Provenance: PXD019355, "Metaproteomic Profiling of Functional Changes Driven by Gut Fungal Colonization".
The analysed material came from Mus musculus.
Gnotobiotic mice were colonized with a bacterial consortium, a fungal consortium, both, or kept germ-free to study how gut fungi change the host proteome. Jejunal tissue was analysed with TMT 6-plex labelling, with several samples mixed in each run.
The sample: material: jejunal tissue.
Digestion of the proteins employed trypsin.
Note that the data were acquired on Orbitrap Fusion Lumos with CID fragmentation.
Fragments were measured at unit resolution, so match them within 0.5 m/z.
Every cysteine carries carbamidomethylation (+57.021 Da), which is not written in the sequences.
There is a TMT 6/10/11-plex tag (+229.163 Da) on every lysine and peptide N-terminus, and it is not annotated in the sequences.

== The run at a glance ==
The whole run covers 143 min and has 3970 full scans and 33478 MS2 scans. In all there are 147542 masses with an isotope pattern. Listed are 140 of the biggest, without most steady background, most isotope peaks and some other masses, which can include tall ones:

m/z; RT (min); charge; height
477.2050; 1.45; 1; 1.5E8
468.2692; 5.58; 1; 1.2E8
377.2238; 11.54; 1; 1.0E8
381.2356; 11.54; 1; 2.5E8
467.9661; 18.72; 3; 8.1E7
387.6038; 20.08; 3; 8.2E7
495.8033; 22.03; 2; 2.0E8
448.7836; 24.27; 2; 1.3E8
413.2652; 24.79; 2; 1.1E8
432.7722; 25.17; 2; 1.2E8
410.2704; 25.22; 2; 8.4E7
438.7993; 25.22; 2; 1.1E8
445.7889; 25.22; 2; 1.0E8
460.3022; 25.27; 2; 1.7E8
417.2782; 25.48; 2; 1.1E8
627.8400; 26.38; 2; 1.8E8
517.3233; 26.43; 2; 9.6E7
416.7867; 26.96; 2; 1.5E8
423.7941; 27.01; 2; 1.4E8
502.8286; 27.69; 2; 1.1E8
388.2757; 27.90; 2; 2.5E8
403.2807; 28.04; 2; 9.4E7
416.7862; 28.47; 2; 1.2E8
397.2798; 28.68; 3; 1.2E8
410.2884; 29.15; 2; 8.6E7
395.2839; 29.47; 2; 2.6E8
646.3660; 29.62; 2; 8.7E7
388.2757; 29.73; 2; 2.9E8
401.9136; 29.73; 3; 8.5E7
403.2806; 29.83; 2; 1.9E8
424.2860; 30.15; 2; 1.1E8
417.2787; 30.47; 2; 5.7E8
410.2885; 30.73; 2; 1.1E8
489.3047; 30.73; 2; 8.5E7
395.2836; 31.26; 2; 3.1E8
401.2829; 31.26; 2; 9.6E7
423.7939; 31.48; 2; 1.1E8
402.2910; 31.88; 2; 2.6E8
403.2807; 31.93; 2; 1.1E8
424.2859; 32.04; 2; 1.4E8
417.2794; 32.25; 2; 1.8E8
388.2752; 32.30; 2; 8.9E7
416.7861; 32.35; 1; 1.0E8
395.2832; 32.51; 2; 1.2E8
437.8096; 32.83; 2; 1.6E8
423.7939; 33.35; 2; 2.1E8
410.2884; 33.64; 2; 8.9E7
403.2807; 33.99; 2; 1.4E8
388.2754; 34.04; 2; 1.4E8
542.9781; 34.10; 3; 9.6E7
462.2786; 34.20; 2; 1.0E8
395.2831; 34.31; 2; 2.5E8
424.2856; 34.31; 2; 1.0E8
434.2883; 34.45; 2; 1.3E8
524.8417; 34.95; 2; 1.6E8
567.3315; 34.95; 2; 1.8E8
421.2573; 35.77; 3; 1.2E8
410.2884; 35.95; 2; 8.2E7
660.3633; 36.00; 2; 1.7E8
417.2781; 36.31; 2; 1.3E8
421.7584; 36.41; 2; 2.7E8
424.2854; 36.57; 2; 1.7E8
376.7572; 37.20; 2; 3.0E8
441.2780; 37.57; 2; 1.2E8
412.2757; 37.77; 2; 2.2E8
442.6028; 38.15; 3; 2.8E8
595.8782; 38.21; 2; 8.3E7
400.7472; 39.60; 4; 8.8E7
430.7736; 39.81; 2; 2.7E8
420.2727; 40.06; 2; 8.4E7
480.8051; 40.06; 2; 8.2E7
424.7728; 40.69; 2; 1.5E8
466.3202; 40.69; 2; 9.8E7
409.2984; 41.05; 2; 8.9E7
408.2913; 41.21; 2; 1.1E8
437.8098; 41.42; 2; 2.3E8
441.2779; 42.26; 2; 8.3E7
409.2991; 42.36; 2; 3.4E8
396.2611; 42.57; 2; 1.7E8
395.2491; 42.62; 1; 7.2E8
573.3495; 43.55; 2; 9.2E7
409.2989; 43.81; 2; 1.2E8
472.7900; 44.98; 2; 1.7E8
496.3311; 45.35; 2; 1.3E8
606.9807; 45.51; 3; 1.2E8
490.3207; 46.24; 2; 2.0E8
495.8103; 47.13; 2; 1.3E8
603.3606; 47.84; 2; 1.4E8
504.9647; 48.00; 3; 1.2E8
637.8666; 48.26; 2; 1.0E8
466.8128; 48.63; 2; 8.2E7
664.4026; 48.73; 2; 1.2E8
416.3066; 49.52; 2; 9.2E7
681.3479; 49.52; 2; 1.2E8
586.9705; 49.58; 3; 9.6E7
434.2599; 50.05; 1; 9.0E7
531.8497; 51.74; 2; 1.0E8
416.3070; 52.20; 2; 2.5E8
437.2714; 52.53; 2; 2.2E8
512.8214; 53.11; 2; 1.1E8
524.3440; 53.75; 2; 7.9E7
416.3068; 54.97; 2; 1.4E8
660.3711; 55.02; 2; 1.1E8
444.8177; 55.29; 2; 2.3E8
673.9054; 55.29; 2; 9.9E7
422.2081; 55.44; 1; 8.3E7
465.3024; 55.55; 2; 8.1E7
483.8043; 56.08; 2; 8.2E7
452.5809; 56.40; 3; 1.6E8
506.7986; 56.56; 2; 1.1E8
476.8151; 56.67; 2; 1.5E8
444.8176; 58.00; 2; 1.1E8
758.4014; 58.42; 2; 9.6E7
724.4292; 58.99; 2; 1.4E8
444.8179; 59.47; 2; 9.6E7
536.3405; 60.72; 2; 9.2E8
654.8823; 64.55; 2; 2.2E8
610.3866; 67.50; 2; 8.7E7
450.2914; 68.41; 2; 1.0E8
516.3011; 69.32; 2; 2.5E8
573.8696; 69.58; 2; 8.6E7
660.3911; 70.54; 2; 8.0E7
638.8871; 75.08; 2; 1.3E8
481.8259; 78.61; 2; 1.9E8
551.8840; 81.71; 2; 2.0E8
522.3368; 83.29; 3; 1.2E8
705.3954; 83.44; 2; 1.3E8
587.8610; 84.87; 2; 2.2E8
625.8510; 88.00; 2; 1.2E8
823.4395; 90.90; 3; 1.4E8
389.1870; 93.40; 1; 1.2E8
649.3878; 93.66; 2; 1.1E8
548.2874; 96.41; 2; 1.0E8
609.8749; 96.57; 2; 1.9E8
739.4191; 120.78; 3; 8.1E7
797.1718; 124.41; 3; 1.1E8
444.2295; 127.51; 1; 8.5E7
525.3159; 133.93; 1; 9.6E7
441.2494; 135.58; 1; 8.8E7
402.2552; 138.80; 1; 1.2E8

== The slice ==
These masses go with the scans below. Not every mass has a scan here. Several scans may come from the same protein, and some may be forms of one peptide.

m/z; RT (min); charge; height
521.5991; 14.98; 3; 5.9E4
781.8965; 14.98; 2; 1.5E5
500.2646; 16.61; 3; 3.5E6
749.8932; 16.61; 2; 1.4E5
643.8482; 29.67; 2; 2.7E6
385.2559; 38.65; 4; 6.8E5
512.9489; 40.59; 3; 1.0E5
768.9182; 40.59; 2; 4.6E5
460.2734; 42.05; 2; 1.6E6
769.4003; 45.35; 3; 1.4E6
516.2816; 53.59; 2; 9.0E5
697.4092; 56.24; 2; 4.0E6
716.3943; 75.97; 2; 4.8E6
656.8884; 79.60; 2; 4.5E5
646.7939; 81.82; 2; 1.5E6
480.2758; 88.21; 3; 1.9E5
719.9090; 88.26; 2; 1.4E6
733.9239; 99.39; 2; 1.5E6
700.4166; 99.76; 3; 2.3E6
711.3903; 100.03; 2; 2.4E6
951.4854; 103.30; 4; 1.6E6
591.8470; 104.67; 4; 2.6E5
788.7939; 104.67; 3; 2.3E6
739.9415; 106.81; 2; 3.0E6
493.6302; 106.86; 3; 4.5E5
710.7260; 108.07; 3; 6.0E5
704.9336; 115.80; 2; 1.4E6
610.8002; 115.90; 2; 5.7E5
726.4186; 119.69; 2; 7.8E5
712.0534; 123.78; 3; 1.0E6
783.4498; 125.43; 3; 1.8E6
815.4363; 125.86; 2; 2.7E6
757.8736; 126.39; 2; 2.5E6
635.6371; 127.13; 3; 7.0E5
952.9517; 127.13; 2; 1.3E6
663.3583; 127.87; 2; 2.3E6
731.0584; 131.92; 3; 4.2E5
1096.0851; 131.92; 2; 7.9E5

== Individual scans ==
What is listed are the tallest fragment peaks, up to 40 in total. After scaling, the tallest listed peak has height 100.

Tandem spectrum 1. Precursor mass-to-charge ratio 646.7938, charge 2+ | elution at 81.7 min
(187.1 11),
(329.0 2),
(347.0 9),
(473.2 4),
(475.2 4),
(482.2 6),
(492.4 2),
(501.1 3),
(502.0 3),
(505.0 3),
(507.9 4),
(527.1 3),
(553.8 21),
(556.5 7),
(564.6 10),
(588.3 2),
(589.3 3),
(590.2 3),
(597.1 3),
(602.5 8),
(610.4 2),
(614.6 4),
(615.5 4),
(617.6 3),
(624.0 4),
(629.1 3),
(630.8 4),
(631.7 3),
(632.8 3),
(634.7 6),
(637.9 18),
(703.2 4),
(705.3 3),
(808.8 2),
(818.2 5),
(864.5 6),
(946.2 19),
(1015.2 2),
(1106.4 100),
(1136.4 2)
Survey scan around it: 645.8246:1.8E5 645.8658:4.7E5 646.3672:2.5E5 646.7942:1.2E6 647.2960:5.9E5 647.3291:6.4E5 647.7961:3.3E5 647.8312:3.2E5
Suggested sequence: YFYDQCPA
Estimated probability: 98%
Also possible: none in contention
Protein: Cytochrome b-c1 complex subunit 1, mitochondrial (Uqcrc1, Q9CZ13)
Identified fragments: y2 (187.1); y3-18 (329.0); y3 (347.0); y4 (475.2); prec-18^2 (637.9); b3 (703.2); b4 (818.2); b5 (946.2); b6 (1106.4)

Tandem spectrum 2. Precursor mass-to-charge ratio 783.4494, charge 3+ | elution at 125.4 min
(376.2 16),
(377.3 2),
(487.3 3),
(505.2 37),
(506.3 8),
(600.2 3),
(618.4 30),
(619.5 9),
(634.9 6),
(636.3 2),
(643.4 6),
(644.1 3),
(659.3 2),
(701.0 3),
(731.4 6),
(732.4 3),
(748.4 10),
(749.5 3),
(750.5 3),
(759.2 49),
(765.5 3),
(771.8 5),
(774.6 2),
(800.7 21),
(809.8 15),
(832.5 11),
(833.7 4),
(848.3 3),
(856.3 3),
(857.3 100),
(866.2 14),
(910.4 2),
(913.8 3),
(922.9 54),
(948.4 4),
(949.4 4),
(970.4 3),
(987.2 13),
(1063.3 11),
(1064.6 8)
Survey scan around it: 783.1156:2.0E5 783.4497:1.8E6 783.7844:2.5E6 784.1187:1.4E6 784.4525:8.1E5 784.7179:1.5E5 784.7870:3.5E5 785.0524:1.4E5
Suggested sequence: EYLISLDPENLTLLEK
Estimated probability: 99%
Also possible: none in contention
Protein: Peroxisomal carnitine O-octanoyltransferase (Crot, Q9DC50)
Identified fragments: y1 (376.2); y1 iso1 (377.3); y2-18 (487.3); y2 (505.2); y2 iso1 (506.3); y3 (618.4); y3 iso1 (619.5); y9^2 (643.4); y10^2 (701.0); y4 (731.4); y4 iso1 (732.4); b4 (748.4); b4 iso1 (749.5); b11^2 (759.2); y12^2 or b12-18^2 (800.7); b12^2 (809.8); y5 (832.5); y5 iso1 (833.7); y13^2 or b13-18^2 (857.3); b13^2 (866.2); b14^2 (922.9); b6 (948.4); b15^2 (987.2)

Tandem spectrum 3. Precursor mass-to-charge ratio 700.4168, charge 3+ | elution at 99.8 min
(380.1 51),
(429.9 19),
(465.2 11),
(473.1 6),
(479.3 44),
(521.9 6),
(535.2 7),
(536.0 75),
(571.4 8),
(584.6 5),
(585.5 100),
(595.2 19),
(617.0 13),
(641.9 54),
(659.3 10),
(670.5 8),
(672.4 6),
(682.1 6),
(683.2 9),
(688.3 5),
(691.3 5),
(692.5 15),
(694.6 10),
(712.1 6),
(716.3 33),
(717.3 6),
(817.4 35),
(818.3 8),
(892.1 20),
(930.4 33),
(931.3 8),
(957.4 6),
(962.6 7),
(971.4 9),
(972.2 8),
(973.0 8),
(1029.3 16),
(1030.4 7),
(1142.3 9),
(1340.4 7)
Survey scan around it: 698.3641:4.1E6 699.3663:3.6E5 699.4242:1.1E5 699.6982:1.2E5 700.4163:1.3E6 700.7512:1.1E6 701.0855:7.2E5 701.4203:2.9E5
Suggested sequence: KGDVVIVLTGWRPGSG
Estimated probability: 99%
Also possible: none in contention
Protein: Pyruvate kinase PKM (Pkm, P52480)
Identified fragments: b3^2 (380.1); b4^2 (429.9); y5 (473.1); b5^2 (479.3); b6^2 (536.0); b7^2 (585.5); b12^3 (595.2); b8^2 (641.9); y6 (659.3); b9^2 (692.5); prec-18^3 (694.6); b10-18^2 (712.1); y7 (716.3); y7 iso1 (717.3); y8 (817.4); y8 iso1 (818.3); b12^2 (892.1); y9 (930.4); y9 iso1 (931.3)

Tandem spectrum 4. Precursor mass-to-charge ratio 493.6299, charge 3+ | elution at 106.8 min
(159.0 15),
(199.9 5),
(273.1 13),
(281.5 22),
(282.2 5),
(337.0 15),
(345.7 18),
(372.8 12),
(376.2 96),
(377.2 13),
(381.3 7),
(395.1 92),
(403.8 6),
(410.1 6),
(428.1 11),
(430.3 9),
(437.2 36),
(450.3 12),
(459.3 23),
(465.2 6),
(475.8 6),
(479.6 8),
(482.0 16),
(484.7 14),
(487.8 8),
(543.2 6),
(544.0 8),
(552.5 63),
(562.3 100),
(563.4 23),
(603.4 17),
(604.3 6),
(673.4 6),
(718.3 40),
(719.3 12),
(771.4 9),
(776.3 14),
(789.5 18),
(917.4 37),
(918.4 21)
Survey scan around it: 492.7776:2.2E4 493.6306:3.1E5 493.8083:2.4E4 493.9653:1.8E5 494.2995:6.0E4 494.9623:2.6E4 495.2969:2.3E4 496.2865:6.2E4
Suggested sequence: IFIDAQWK
Estimated probability: 99%
Also possible: none in contention
Protein: UDP-glucuronosyltransferase 1A7 (Ugt1a7, Q6ZQM8)
Identified fragments: immonium W (159.0); y2^2 (281.5); y3^2 (345.7); y1 (376.2); y1 iso1 (377.2); y4^2 (381.3); b5^2 (395.1); b6-18^2 (450.3); b6^2 (459.3); prec-18^3 (487.8); b7-18^2 (543.2); b7^2 (552.5); y2 (562.3); y2 iso1 (563.4); b3 (603.4); b3 iso1 (604.3); y3-17 (673.4); b4 (718.3); b4 iso1 (719.3); b5-18 (771.4); b5 (789.5); b6 (917.4); b6 iso1 (918.4)

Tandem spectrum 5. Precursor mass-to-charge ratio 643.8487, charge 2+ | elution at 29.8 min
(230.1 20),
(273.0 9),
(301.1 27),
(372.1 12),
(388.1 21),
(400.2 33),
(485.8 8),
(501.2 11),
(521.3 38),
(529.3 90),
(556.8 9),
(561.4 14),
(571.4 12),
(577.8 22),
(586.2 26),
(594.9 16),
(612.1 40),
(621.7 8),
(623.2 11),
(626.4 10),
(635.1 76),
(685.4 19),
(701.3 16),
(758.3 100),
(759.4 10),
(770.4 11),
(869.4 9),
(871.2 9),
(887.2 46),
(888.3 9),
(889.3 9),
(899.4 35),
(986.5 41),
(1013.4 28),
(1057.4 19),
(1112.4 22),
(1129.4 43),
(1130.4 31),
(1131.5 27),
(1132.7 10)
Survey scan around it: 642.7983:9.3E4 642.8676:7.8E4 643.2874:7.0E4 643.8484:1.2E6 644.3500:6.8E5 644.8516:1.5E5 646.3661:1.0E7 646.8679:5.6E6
Suggested sequence: AVEGPSENVR
Estimated probability: 99%
Also possible: none in contention
Protein: Cytochrome b-c1 complex subunit 1, mitochondrial (Uqcrc1, Q9CZ13)
Identified fragments: b1 (301.1); a2 (372.1); y3 (388.1); b2 (400.2); a3 (501.2); b3 (529.3); b4 (586.2); prec-18^2 (635.1); y6 (701.3); y7 (758.3); y7 iso1 (759.4); b6 (770.4); y8-18 (869.4); y8 (887.2); y8 iso1 (888.3); b7 (899.4); y9 (986.5); b8 (1013.4); b9 (1112.4)

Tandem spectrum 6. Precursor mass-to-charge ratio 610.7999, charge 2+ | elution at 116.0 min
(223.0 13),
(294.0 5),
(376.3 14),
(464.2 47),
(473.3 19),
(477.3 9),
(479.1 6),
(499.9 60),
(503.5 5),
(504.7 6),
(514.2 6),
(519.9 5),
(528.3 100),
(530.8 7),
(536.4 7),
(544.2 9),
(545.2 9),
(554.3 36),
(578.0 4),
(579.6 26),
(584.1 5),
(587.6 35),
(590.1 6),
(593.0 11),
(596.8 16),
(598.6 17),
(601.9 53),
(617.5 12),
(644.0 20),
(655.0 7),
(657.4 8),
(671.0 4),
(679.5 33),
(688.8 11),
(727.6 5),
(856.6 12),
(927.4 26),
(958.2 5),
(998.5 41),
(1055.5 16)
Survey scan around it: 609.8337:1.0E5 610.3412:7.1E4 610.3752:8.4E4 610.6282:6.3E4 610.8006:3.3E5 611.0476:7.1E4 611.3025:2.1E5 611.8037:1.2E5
Suggested sequence: WYYNAAGF
Estimated probability: 99%
Also possible: none in contention
Protein: Cytochrome b-c1 complex subunit 7 (Uqcrb, Q9D855)
Identified fragments: y2 (223.0); y3 (294.0); y5 (479.1); prec-18^2 (601.9); b4 (856.6); b5 (927.4); b6 (998.5); b7 (1055.5)

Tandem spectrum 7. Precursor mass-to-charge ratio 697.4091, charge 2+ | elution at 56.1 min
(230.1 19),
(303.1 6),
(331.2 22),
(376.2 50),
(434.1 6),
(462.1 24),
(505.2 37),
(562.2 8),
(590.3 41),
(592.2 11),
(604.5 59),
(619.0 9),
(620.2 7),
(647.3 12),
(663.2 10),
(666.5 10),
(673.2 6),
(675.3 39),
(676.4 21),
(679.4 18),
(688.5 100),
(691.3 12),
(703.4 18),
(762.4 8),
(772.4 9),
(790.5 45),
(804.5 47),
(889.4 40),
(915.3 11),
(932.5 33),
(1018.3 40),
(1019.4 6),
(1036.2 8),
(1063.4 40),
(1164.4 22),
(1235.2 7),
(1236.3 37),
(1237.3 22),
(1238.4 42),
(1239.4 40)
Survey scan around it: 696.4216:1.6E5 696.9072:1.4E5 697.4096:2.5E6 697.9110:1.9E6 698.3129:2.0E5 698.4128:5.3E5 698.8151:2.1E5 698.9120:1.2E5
Suggested sequence: TMQTVVEK
Estimated probability: 99%
Also possible: none in contention
Protein: UDP-glucuronosyltransferase 1A7 (Ugt1a7, Q6ZQM8)
Identified fragments: a1 (303.1); b1 (331.2); y1 (376.2); a2 (434.1); b2 (462.1); y2 (505.2); a3 (562.2); b3 (590.3); y3 (604.5); a4 (663.2); b4-18 (673.2); prec-18^2 (688.5); b4 (691.3); y4 (703.4); a5 (762.4); b5-18 (772.4); b5 (790.5); y5 (804.5); b6 (889.4); y6-17 (915.3); y6 (932.5); b7 (1018.3); b7 iso1 (1019.4); y7 (1063.4)

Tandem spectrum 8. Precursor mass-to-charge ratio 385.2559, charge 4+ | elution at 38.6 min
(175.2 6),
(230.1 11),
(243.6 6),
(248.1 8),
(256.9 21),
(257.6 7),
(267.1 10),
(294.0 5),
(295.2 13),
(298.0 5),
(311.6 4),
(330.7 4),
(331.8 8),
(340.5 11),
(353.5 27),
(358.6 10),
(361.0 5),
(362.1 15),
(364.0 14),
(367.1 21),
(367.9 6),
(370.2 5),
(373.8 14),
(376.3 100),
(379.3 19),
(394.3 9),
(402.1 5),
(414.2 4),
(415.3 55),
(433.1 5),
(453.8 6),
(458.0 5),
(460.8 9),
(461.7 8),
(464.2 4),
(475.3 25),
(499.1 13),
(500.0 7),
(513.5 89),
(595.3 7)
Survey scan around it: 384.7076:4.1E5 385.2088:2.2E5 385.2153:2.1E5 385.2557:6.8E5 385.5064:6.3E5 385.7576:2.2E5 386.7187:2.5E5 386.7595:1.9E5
Suggested sequence: EKLPVHK
Estimated probability: 70%
Also possible: EKIPVHK, 15%
Mass alone cannot separate the I and L versions.
Protein: Peroxisomal carnitine O-octanoyltransferase (Crot, Q9DC50) (or a close relative)
Identified fragments, assuming the first: y1 (376.3); b3^2 (415.3); y2 or b5^2 (513.5)

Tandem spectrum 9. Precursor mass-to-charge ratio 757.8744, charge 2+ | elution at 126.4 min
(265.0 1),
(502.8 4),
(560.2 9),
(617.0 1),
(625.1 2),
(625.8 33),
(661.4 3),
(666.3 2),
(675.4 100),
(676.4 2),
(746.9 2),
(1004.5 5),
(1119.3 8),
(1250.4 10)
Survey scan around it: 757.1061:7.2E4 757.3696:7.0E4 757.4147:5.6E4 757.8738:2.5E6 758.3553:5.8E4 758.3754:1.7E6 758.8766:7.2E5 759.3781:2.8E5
Suggested sequence: FGVEQDVDMVF
Estimated probability: 90%
Also possible: none in contention
Protein: Pyruvate kinase PKM (Pkm, P52480)
Identified fragments: y2 (265.0); b7 (1004.5); b8 (1119.3); b9 (1250.4)

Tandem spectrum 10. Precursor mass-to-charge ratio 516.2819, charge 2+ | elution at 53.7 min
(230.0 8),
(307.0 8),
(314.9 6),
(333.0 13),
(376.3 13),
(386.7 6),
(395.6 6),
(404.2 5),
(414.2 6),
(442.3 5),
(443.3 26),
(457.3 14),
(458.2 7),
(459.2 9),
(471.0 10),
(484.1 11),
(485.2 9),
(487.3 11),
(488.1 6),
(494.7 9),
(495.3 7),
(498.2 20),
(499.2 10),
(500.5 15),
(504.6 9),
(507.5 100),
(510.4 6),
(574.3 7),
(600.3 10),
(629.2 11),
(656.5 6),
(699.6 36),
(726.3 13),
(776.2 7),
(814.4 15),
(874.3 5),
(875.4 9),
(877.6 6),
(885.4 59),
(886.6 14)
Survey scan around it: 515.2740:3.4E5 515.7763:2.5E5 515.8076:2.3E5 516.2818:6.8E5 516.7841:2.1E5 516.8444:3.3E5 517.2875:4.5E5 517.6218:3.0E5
Suggested sequence: IQEVDAQ
Estimated probability: 90%
Also possible: none in contention
Protein: Cytochrome b-c1 complex subunit 1, mitochondrial (Uqcrc1, Q9CZ13)
Identified fragments: y3 (333.0); y4-18 (414.2); a2 (443.3); prec-18^2 (507.5); b3 (600.3); b5 (814.4); b6 (885.4); b6 iso1 (886.6)

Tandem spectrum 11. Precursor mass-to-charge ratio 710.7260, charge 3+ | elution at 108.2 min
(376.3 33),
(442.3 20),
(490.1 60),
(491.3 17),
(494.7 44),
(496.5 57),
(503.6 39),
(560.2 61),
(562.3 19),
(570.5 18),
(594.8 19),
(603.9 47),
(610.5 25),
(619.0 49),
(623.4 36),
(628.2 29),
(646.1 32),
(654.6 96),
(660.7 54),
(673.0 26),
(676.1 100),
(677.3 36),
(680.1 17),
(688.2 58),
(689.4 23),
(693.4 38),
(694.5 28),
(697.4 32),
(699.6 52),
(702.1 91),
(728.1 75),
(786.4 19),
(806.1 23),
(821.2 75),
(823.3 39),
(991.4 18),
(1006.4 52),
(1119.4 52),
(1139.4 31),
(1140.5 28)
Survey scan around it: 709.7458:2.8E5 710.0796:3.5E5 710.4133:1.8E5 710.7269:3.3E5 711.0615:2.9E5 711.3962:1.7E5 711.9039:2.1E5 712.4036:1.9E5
Suggested sequence: VIPVEEENPAFWNK
Estimated probability: 90%
Also possible: none in contention
Protein: Intestinal-type alkaline phosphatase (Iap, P24822)
Identified fragments: y1 (376.3); b2 (442.3); y2 (490.1); y2 iso1 (491.3); b8^2 (570.5); b9^2 (619.0); b10^2 (654.6); y3 (676.1); b11^2 (728.1); b12^2 (821.2); y4 (823.3); y6 (991.4); b8 (1139.4); b8 iso1 (1140.5)

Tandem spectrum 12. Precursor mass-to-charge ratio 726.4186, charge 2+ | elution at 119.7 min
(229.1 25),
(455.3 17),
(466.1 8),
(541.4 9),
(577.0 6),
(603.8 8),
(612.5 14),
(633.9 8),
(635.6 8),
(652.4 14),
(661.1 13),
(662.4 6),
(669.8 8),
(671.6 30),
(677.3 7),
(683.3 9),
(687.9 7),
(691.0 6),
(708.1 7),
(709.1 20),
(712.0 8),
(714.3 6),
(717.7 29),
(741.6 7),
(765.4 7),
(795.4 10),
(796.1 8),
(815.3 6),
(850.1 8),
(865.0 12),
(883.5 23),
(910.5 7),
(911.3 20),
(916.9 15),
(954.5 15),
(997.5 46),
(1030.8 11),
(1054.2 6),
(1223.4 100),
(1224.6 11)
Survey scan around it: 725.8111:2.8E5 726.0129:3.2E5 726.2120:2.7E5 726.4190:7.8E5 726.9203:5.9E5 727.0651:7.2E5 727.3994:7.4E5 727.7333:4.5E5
Suggested sequence: VLVDINNPEPL
Estimated probability: 99%
Also possible: none in contention
Protein: T-complex protein 1 subunit epsilon (Cct5, P80316)
Identified fragments: y2 (229.1); y4 (455.3); b3 (541.4); y6 (683.3); prec-18^2 (717.7); a5 (741.6); b6 (883.5); y8 (911.3); b7 (997.5); b9 (1223.4); b9 iso1 (1224.6)

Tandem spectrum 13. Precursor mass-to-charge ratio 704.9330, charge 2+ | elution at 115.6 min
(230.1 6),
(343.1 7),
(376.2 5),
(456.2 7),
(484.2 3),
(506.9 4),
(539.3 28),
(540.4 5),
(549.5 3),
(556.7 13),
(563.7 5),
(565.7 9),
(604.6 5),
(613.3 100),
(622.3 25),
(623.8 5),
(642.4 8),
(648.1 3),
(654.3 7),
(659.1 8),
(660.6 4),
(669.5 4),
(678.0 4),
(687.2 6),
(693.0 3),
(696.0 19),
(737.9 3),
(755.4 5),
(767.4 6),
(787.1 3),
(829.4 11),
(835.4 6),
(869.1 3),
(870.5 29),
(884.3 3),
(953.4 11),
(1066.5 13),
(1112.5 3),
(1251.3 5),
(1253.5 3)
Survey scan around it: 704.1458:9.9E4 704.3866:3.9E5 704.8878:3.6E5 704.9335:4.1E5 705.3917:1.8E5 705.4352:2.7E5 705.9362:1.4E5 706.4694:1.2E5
Suggested sequence: ILWLDYK
Estimated probability: 99%
Also possible: none in contention
Protein: Pyruvate kinase PKM (Pkm, P52480)
Identified fragments: b1 (343.1); y1 (376.2); b2 (456.2); y2 (539.3); y2 iso1 (540.4); b3 (642.4); y3 (654.3); prec-18^2 (696.0); b4 (755.4); y4 (767.4); b5 (870.5); y5 (953.4); y6 (1066.5)

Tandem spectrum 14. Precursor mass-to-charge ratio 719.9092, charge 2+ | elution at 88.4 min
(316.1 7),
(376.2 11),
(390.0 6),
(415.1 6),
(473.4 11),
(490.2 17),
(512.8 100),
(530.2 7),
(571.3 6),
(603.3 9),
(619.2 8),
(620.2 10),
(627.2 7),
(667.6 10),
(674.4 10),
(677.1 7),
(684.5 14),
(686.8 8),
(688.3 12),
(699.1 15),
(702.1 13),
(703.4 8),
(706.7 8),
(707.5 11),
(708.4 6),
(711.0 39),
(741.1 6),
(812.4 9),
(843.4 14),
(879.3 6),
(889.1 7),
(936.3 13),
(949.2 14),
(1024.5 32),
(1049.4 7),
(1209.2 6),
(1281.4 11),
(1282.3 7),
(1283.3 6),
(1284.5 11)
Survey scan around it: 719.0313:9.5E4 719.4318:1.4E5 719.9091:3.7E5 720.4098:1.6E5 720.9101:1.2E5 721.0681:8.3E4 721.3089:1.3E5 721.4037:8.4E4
Suggested sequence: CLGFLEGGK
Estimated probability: 99%
Also possible: none in contention
Protein: trypsin (Prss3b, Q9CPN9)
Identified fragments: y1 (376.2); b1 (390.0); y2-18 (415.1); y3 (490.2); y4 (619.2); prec-18^2 (711.0); y6 (879.3); y7 (936.3); b6 (949.2); y8 (1049.4)

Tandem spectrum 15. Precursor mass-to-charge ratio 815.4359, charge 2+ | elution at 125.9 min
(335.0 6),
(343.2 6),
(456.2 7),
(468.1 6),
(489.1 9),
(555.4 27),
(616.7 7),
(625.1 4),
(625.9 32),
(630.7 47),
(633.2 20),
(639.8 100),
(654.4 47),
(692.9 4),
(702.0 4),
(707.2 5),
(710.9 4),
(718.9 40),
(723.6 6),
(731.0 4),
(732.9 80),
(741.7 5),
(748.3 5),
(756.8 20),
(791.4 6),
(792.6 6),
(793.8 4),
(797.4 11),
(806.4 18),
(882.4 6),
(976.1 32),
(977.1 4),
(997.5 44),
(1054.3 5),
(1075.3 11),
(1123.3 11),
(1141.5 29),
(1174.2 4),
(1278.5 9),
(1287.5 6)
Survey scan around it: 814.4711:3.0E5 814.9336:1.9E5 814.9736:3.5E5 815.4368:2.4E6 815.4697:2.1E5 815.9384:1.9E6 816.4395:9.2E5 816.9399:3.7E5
Suggested sequence: LLVVPMDGSHWF
Estimated probability: 99%
Also possible: none in contention
Protein: UDP-glucuronosyltransferase 1A7 (Ugt1a7, Q6ZQM8) (or a close relative)
Identified fragments: y2-17 (335.0); b1 (343.2); b2 (456.2); y3 (489.1); b3 (555.4); y5 (633.2); b10^2 (639.8); b4 (654.4); b11^2 (732.9); prec-18^2 (806.4); b6 (882.4); y8 (976.1); y8 iso1 (977.1); b7 (997.5); y9 (1075.3); b9 (1141.5); b10 (1278.5); y11 (1287.5)

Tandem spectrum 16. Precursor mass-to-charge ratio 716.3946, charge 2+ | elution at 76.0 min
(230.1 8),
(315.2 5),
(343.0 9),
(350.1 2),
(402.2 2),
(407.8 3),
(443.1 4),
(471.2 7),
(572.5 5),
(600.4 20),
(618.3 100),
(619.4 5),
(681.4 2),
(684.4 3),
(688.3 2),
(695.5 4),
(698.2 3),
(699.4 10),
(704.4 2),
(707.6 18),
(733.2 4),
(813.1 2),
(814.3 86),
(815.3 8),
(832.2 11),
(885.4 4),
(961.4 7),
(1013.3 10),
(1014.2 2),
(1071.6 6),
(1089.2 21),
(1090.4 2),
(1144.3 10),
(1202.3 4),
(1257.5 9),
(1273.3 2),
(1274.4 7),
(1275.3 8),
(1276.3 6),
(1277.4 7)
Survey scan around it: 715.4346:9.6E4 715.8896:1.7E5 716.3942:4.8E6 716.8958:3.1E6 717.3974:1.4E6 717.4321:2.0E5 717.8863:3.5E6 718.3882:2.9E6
Compared with scan 10, the neutral mass is about 400.23 Da heavier. The peaks in common include scan 10's b3, b5 and b6. Shifted by that mass: that scan's y3 to 733.2 (y6 here).
Suggested sequence: IQEVDAQMLR
Estimated probability: 99%
Also possible: none in contention
Protein: Cytochrome b-c1 complex subunit 1, mitochondrial (Uqcrc1, Q9CZ13)
Identified fragments: a1 (315.2); b1 (343.0); y3-17 (402.2); a2 (443.1); b2 (471.2); b3 (600.4); y5 (618.3); y5 iso1 (619.4); b4-18 (681.4); b4 (699.4); prec-18^2 (707.6); y6 (733.2); b5 (814.3); b5 iso1 (815.3); y7 (832.2); b6 (885.4); y8 (961.4); b7 (1013.3); b7 iso1 (1014.2); y9-18 (1071.6); y9 (1089.2); y9 iso1 (1090.4); b8 (1144.3); b9 (1257.5)

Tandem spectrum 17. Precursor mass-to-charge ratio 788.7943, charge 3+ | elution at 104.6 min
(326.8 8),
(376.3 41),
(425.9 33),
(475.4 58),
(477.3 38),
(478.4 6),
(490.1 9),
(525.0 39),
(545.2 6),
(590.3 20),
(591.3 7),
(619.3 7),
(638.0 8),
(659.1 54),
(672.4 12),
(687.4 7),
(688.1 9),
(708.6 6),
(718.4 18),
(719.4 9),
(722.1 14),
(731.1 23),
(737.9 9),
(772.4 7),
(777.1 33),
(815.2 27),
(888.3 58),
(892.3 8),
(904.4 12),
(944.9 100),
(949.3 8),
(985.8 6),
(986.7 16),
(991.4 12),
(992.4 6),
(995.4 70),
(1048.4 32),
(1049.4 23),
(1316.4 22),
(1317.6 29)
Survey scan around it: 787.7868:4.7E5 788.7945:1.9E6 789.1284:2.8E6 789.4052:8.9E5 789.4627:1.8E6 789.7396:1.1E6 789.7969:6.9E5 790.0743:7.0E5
Suggested sequence: GHEVVVVVPEVSWQLTK
Estimated probability: 99%
Also possible: none in contention
Protein: UDP-glucuronosyltransferase 1A7 (Ugt1a7, Q6ZQM8)
Identified fragments: b4^2 (326.8); y1 (376.3); b6^2 (425.9); b7^2 (475.4); y2 (477.3); y2 iso1 (478.4); b8^2 (525.0); y3 (590.3); y3 iso1 (591.3); b10^2 (638.0); y9^2 (659.1); b11^2 (687.4); y10^2 (708.6); y4 (718.4); y4 iso1 (719.4); b12-18^2 (722.1); b12^2 (731.1); b14^2 (888.3); y5 (904.4); b15^2 (944.9); b7 (949.3); y6 (991.4); y6 iso1 (992.4); b16^2 (995.4); b8 (1048.4); b8 iso1 (1049.4); y9 (1316.4)

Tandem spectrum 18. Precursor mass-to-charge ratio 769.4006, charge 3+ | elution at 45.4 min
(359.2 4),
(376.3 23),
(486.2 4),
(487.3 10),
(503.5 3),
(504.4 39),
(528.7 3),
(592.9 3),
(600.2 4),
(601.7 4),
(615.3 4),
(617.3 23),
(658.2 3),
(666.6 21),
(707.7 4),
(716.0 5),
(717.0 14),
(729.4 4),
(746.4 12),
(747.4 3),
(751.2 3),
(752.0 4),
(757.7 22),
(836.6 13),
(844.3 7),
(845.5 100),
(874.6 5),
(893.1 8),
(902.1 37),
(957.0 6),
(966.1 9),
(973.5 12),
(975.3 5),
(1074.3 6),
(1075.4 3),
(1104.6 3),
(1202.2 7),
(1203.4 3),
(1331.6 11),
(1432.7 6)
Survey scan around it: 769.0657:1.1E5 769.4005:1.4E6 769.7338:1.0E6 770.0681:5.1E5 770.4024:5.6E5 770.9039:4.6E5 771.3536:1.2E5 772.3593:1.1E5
Suggested sequence: QQETQETQETQELQK
Estimated probability: 99%
Also possible: none in contention
Protein: Interferon alpha-inducible protein 27-like protein 2B (Ifi27l2b, Q8VC49)
Identified fragments: y1 (376.3); y2-17 or b6^2 (487.3); y2 (504.4); b7-18^2 (528.7); b8-18^2 (592.9); y3-17 (600.2); b8^2 (601.7); b3 (615.3); y3 (617.3); b9^2 (666.6); b10^2 (717.0); y4-17 (729.4); y4 (746.4); y4 iso1 (747.4); b12-18^2 (836.6); b5 (844.3); b12^2 (845.5); y5 (874.6); b13-18^2 (893.1); b13^2 (902.1); b14-18^2 (957.0); b14^2 or y14-18^2 (966.1); b6 (973.5); b7 (1074.3); b7 iso1 (1075.4); y7 (1104.6); b9 (1331.6); b10 (1432.7)

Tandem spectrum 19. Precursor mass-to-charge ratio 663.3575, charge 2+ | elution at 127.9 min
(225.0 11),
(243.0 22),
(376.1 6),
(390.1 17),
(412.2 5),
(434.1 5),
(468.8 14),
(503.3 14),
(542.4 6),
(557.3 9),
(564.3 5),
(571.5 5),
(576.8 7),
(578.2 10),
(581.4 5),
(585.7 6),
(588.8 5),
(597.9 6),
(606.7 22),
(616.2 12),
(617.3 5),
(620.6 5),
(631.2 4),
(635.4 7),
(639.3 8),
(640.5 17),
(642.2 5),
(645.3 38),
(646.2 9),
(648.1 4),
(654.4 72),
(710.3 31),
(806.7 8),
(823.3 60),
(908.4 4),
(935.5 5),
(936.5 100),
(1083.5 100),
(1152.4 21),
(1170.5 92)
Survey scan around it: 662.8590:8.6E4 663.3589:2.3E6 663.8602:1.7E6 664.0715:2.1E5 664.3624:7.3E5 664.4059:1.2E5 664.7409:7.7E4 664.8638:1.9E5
Suggested sequence: GFFELLFSH
Estimated probability: 99%
Also possible: none in contention
Protein: UDP-glucuronosyltransferase 1A7 (Ugt1a7, Q6ZQM8)
Identified fragments: y2-18 (225.0); y2 (243.0); y3 (390.1); b2 (434.1); y4 (503.3); b3 (581.4); y5 (616.2); y5 iso1 (617.3); prec-18^2 (654.4); b4 (710.3); b5 (823.3); a6 (908.4); b6 (936.5); b7 (1083.5); b8 (1170.5)

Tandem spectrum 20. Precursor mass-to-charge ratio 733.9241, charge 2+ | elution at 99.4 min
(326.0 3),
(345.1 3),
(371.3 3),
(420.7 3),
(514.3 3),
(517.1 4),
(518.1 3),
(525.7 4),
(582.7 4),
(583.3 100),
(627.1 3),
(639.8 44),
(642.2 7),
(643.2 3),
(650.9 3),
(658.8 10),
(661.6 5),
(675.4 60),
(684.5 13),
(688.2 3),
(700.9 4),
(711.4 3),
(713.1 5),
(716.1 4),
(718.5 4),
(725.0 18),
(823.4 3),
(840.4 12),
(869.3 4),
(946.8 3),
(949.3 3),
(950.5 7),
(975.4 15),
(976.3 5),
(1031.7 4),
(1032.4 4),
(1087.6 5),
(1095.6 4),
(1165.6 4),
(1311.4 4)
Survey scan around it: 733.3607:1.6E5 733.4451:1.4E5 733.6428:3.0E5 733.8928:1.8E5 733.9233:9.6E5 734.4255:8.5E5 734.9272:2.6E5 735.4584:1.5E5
Suggested sequence: DRPIEPLDLAV
Estimated probability: 99%
Also possible: none in contention
Protein: UDP-glucuronosyltransferase 1A7 (Ugt1a7, Q6ZQM8) (or a close relative)
Identified fragments: b1 (345.1); b8^2 (583.3); b9^2 (639.8); b10^2 (675.4); b4 (711.4); prec-18^2 (725.0); b5-17 (823.4); b5 (840.4); b7-18 (1032.4); b8 (1165.6)

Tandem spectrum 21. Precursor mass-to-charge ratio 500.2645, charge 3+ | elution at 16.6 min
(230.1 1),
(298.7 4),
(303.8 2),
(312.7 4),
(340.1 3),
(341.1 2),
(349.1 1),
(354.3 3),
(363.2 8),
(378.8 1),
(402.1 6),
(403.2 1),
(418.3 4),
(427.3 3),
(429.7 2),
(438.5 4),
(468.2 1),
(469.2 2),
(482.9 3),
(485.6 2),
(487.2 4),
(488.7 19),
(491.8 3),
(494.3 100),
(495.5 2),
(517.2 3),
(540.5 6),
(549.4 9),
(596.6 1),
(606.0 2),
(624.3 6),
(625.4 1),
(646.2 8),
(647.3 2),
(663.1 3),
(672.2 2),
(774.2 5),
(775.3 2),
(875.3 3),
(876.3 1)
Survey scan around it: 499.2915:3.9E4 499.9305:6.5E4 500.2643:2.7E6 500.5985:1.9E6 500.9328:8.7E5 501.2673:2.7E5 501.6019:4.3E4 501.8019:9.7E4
Suggested sequence: AVSHTQEDLNR
Estimated probability: 99%
Also possible: none in contention
Protein: UDP-glucuronosyltransferase 1A7 (Ugt1a7, Q6ZQM8)
Identified fragments: b4^2 (312.7); b5^2 (363.2); y3 (402.1); y3 iso1 (403.2); b6^2 (427.3); b3 (487.2); b7^2 (491.8); prec-18^3 (494.3); y4 (517.2); b8^2 (549.4); b4 (624.3); b4 iso1 (625.4); y5 (646.2); y5 iso1 (647.3); y6 (774.2); y6 iso1 (775.3); y7 (875.3); y7 iso1 (876.3)

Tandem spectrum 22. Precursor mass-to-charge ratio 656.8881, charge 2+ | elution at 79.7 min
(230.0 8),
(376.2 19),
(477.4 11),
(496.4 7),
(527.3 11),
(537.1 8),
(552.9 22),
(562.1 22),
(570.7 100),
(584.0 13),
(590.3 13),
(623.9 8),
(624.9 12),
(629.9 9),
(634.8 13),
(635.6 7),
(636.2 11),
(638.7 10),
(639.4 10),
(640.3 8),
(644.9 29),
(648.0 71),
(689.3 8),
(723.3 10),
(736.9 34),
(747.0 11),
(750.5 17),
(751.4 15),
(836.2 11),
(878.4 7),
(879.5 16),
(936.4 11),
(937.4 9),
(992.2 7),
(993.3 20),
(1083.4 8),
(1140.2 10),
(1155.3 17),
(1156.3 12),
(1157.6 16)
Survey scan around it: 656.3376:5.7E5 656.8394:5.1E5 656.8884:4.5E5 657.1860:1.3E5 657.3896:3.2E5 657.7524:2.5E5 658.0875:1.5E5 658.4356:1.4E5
Suggested sequence: FCSVLTK
Estimated probability: 99%
Also possible: none in contention
Protein: Ribonuclease inhibitor (Rnh1, Q91VI7) (or a close relative)
Identified fragments: y1 (376.2); y2 (477.4); b2 (537.1); y3 (590.3); prec-18^2 (648.0); y4 (689.3); b4 (723.3); b5 (836.2); y6 (936.4)

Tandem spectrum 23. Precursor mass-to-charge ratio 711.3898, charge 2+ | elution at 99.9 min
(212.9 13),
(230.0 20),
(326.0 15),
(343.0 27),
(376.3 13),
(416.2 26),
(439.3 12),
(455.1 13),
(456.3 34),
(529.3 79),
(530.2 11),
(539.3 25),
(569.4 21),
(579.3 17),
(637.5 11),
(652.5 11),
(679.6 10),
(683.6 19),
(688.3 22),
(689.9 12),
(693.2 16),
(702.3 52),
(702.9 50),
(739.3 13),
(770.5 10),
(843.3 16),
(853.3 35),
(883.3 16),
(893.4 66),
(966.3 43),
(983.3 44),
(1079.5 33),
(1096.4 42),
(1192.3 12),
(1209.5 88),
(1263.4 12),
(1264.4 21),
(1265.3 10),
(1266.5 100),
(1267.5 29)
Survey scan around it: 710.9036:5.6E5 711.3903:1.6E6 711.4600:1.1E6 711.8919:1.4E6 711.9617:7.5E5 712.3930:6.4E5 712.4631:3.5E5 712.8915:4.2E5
Suggested sequence: WIPQNDLLGH
Estimated probability: 50%
Also possible: WLPQNDLLGH, 50%
Mass alone cannot separate the I and L versions.
Protein: UDP-glucuronosyltransferase 1A7 (Ugt1a7, Q6ZQM8) (or a close relative)
Identified fragments, assuming the first: y2 (212.9); y3 (326.0); b1 (416.2); y4 (439.3); b2 (529.3); b2 iso1 (530.2); prec-18^2 (702.3); y8 (893.4); b6-17 (966.3); b6 (983.3); b7 (1096.4); b8 (1209.5); b9 (1266.5); b9 iso1 (1267.5)

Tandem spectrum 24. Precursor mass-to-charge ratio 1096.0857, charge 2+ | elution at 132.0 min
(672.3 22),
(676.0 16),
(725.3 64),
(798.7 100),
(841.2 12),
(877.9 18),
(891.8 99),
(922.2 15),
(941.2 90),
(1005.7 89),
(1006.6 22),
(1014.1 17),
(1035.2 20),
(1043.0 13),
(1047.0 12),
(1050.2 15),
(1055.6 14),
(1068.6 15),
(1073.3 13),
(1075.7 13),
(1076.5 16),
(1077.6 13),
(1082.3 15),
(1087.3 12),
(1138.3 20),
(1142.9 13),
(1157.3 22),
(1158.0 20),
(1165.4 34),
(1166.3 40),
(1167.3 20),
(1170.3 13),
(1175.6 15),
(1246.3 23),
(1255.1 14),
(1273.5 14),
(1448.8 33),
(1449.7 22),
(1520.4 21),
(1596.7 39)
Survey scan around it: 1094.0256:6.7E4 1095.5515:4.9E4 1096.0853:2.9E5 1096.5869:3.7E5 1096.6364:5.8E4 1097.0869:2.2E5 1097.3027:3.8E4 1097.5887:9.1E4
Suggested sequence: DRPIEPLDLAVFWVEY
Estimated probability: 95%
Also possible: none in contention
Protein: UDP-glucuronosyltransferase 1A7 (Ugt1a7, Q6ZQM8) (or a close relative)
Identified fragments: b12^2 (798.7); b13^2 (891.8); b14^2 (941.2); b15^2 (1005.7); b7 (1050.2); b8 (1165.4); b11 (1448.8); b11 iso1 (1449.7)

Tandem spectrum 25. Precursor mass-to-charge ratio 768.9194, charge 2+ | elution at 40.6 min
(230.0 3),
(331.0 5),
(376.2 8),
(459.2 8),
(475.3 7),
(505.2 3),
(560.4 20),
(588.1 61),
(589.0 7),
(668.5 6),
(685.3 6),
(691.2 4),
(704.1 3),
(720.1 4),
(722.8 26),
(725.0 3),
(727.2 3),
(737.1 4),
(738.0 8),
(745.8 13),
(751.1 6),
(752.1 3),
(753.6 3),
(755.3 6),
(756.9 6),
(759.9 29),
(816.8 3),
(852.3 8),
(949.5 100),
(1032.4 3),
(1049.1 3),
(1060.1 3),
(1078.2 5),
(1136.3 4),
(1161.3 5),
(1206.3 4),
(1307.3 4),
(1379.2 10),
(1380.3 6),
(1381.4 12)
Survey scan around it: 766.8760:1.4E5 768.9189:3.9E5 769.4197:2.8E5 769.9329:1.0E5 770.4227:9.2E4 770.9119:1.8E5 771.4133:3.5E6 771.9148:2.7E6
Suggested sequence: TQEPPSYEK
Estimated probability: 99%
Also possible: none in contention
Protein: Interferon alpha-inducible protein 27-like protein 2B (Ifi27l2b, Q8VC49)
Identified fragments: b1 (331.0); y1 (376.2); b2 (459.2); y6^2 (475.3); y2 (505.2); a3 (560.4); b3 (588.1); b3 iso1 (589.0); b4 (685.3); y4 (755.3); prec-18^2 (759.9); y6 (949.5); b7 (1032.4); b8 (1161.3); y8 (1206.3)

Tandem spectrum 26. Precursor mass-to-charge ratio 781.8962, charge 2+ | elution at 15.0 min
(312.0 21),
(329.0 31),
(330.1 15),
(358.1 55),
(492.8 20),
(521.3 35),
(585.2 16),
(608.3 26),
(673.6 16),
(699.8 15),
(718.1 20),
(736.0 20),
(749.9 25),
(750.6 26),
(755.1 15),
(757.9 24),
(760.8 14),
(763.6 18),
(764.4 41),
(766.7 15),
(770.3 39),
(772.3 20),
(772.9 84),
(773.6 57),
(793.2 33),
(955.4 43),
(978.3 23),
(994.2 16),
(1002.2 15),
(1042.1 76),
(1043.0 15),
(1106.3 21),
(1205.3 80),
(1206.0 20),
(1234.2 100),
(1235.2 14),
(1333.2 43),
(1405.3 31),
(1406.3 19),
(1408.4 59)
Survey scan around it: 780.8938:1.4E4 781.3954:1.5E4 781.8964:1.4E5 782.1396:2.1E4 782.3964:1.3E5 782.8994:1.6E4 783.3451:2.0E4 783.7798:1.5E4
Suggested sequence: QYSGQGQQQPGR
Estimated probability: 99%
Also possible: none in contention
Protein: Collagen alpha-1(VI) chain (Col6a1, Q04857)
Identified fragments: y3-17 (312.0); y3 (329.0); b1 (358.1); b2 (521.3); y5 (585.2); b3 (608.3); y7 (770.3); prec-18^2 (772.9); prec-17^2 (773.6); b5 (793.2); y9 (955.4); b7 (978.3); y10 (1042.1); y10 iso1 (1043.0); b8 (1106.3); y11 (1205.3); b9 (1234.2); b9 iso1 (1235.2)

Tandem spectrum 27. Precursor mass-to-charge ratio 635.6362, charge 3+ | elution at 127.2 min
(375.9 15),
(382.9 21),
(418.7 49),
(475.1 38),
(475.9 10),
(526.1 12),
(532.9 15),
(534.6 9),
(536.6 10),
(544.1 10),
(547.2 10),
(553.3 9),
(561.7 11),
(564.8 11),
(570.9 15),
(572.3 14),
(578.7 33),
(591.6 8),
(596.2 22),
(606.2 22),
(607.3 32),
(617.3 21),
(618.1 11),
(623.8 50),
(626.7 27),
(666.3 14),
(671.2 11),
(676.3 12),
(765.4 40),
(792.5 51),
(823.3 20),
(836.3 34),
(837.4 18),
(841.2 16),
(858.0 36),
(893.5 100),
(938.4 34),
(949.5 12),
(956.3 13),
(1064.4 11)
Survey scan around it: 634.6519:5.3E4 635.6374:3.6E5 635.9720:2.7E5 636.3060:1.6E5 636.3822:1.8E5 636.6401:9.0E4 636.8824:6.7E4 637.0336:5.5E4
Suggested sequence: LCYVALDFENEMAT
Estimated probability: 90%
Also possible: none in contention
Protein: Actin, alpha cardiac muscle 1 (Actc1, P68033) (or a close relative)
Identified fragments: b5^2 (418.7); a2 (475.1); b7^2 (532.9); y5-18 (547.2); b8^2 (606.2); b3 (666.3); b4 (765.4); b11^2 (792.5); b5 (836.3); b5 iso1 (837.4); y7 (841.2); b12^2 (858.0); b13^2 (893.5); b6 (949.5); y8 (956.3); b7 (1064.4)

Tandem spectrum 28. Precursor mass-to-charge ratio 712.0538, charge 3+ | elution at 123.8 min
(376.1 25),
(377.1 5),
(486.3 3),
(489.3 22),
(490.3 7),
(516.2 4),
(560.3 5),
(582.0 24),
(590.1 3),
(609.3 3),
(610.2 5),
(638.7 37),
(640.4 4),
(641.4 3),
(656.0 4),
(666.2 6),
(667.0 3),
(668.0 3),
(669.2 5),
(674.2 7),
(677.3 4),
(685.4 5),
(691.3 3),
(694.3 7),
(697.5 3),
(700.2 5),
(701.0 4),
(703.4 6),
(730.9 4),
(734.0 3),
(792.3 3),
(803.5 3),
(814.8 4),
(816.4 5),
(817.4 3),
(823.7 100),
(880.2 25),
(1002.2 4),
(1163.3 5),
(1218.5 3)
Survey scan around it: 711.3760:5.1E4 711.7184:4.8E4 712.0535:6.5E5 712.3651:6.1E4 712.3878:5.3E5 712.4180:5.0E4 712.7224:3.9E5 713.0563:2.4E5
Suggested sequence: NVLEMTADDLENALK
Estimated probability: 99%
Also possible: none in contention
Protein: UDP-glucuronosyltransferase 1A7 (Ugt1a7, Q6ZQM8) (or a close relative)
Identified fragments: y1 (376.1); y1 iso1 (377.1); y2 (489.3); y2 iso1 (490.3); y7^2 (516.2); y3 (560.3); y9^2 (609.3); b4 (685.4); b11^2 (730.9); y5 (803.5); b5 (816.4); b5 iso1 (817.4); b13^2 (823.7); b14^2 (880.2); b9 (1218.5)

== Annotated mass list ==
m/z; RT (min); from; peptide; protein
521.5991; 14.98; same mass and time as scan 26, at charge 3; QYSGQGQQQPGR; Col6a1
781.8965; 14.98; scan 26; QYSGQGQQQPGR; Col6a1
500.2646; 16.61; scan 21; AVSHTQEDLNR; Ugt1a7
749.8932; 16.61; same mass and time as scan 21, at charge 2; AVSHTQEDLNR; Ugt1a7
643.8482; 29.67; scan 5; AVEGPSENVR; Uqcrc1
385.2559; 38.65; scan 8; EKLPVHK (I or L uncertain); Crot (or a close relative)
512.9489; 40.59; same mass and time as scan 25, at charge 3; TQEPPSYEK; Ifi27l2b
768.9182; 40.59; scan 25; TQEPPSYEK; Ifi27l2b
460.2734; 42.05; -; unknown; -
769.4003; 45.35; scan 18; QQETQETQETQELQK; Ifi27l2b
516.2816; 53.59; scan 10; IQEVDAQ; Uqcrc1
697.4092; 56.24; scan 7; TMQTVVEK; Ugt1a7
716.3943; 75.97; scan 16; IQEVDAQMLR; Uqcrc1
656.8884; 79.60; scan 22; FCSVLTK; Rnh1 (or a close relative)
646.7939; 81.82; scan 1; YFYDQCPA; Uqcrc1
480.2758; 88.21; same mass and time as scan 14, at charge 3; CLGFLEGGK; Prss3b
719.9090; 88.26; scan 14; CLGFLEGGK; Prss3b
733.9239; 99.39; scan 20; DRPIEPLDLAV; Ugt1a7 (or a close relative)
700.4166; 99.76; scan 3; KGDVVIVLTGWRPGSG; Pkm
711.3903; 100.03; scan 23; WIPQNDLLGH (I or L uncertain); Ugt1a7 (or a close relative)
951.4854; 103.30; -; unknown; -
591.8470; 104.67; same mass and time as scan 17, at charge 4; GHEVVVVVPEVSWQLTK; Ugt1a7
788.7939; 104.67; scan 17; GHEVVVVVPEVSWQLTK; Ugt1a7
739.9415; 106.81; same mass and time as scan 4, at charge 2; IFIDAQWK; Ugt1a7
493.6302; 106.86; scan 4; IFIDAQWK; Ugt1a7
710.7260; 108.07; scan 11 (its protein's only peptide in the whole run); VIPVEEENPAFWNK; Iap (rests on one peptide)
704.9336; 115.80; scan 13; ILWLDYK; Pkm
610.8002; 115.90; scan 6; WYYNAAGF; Uqcrb
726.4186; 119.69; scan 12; VLVDINNPEPL; Cct5
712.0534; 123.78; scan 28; NVLEMTADDLENALK; Ugt1a7 (or a close relative)
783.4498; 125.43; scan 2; EYLISLDPENLTLLEK; Crot
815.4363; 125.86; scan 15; LLVVPMDGSHWF; Ugt1a7 (or a close relative)
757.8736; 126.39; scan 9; FGVEQDVDMVF; Pkm
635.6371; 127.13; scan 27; LCYVALDFENEMAT; Actc1 (or a close relative)
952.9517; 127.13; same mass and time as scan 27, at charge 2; LCYVALDFENEMAT; Actc1 (or a close relative)
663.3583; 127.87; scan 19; GFFELLFSH; Ugt1a7
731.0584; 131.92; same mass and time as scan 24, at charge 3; DRPIEPLDLAVFWVEY; Ugt1a7 (or a close relative)
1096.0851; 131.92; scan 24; DRPIEPLDLAVFWVEY; Ugt1a7 (or a close relative)

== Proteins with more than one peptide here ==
- Scans 1, 5, 10 and 16: 4 peptides of Cytochrome b-c1 complex subunit 1, mitochondrial (Uqcrc1, Q9CZ13). These scans cover residues 200-209, 433-442 and 448-455 of its 480 residues.
- Scans 2 and 8: 2 peptides of Peroxisomal carnitine O-octanoyltransferase (Crot, Q9DC50). These scans cover residues 142-148 and 253-268 of its 612 residues. 1 of the peptides could also come from a close relative.
- Scans 3, 9 and 13: 3 peptides of Pyruvate kinase PKM (Pkm, P52480). These scans cover residues 156-162, 231-241 and 505-520 of its 531 residues.
- Scans 4, 7, 15, 17, 19, 20, 21, 23, 24 and 28: 10 peptides of UDP-glucuronosyltransferase 1A7 (Ugt1a7, Q6ZQM8). These scans cover residues 28-47, 52-68, 78-88, 92-99, 116-124, 352-361, 412-426 and 447-462 of its 531 residues. 5 of the peptides could also come from a close relative.
- Scans 18 and 25: 2 peptides of Interferon alpha-inducible protein 27-like protein 2B (Ifi27l2b, Q8VC49). These scans cover residues 260-283 of its 283 residues.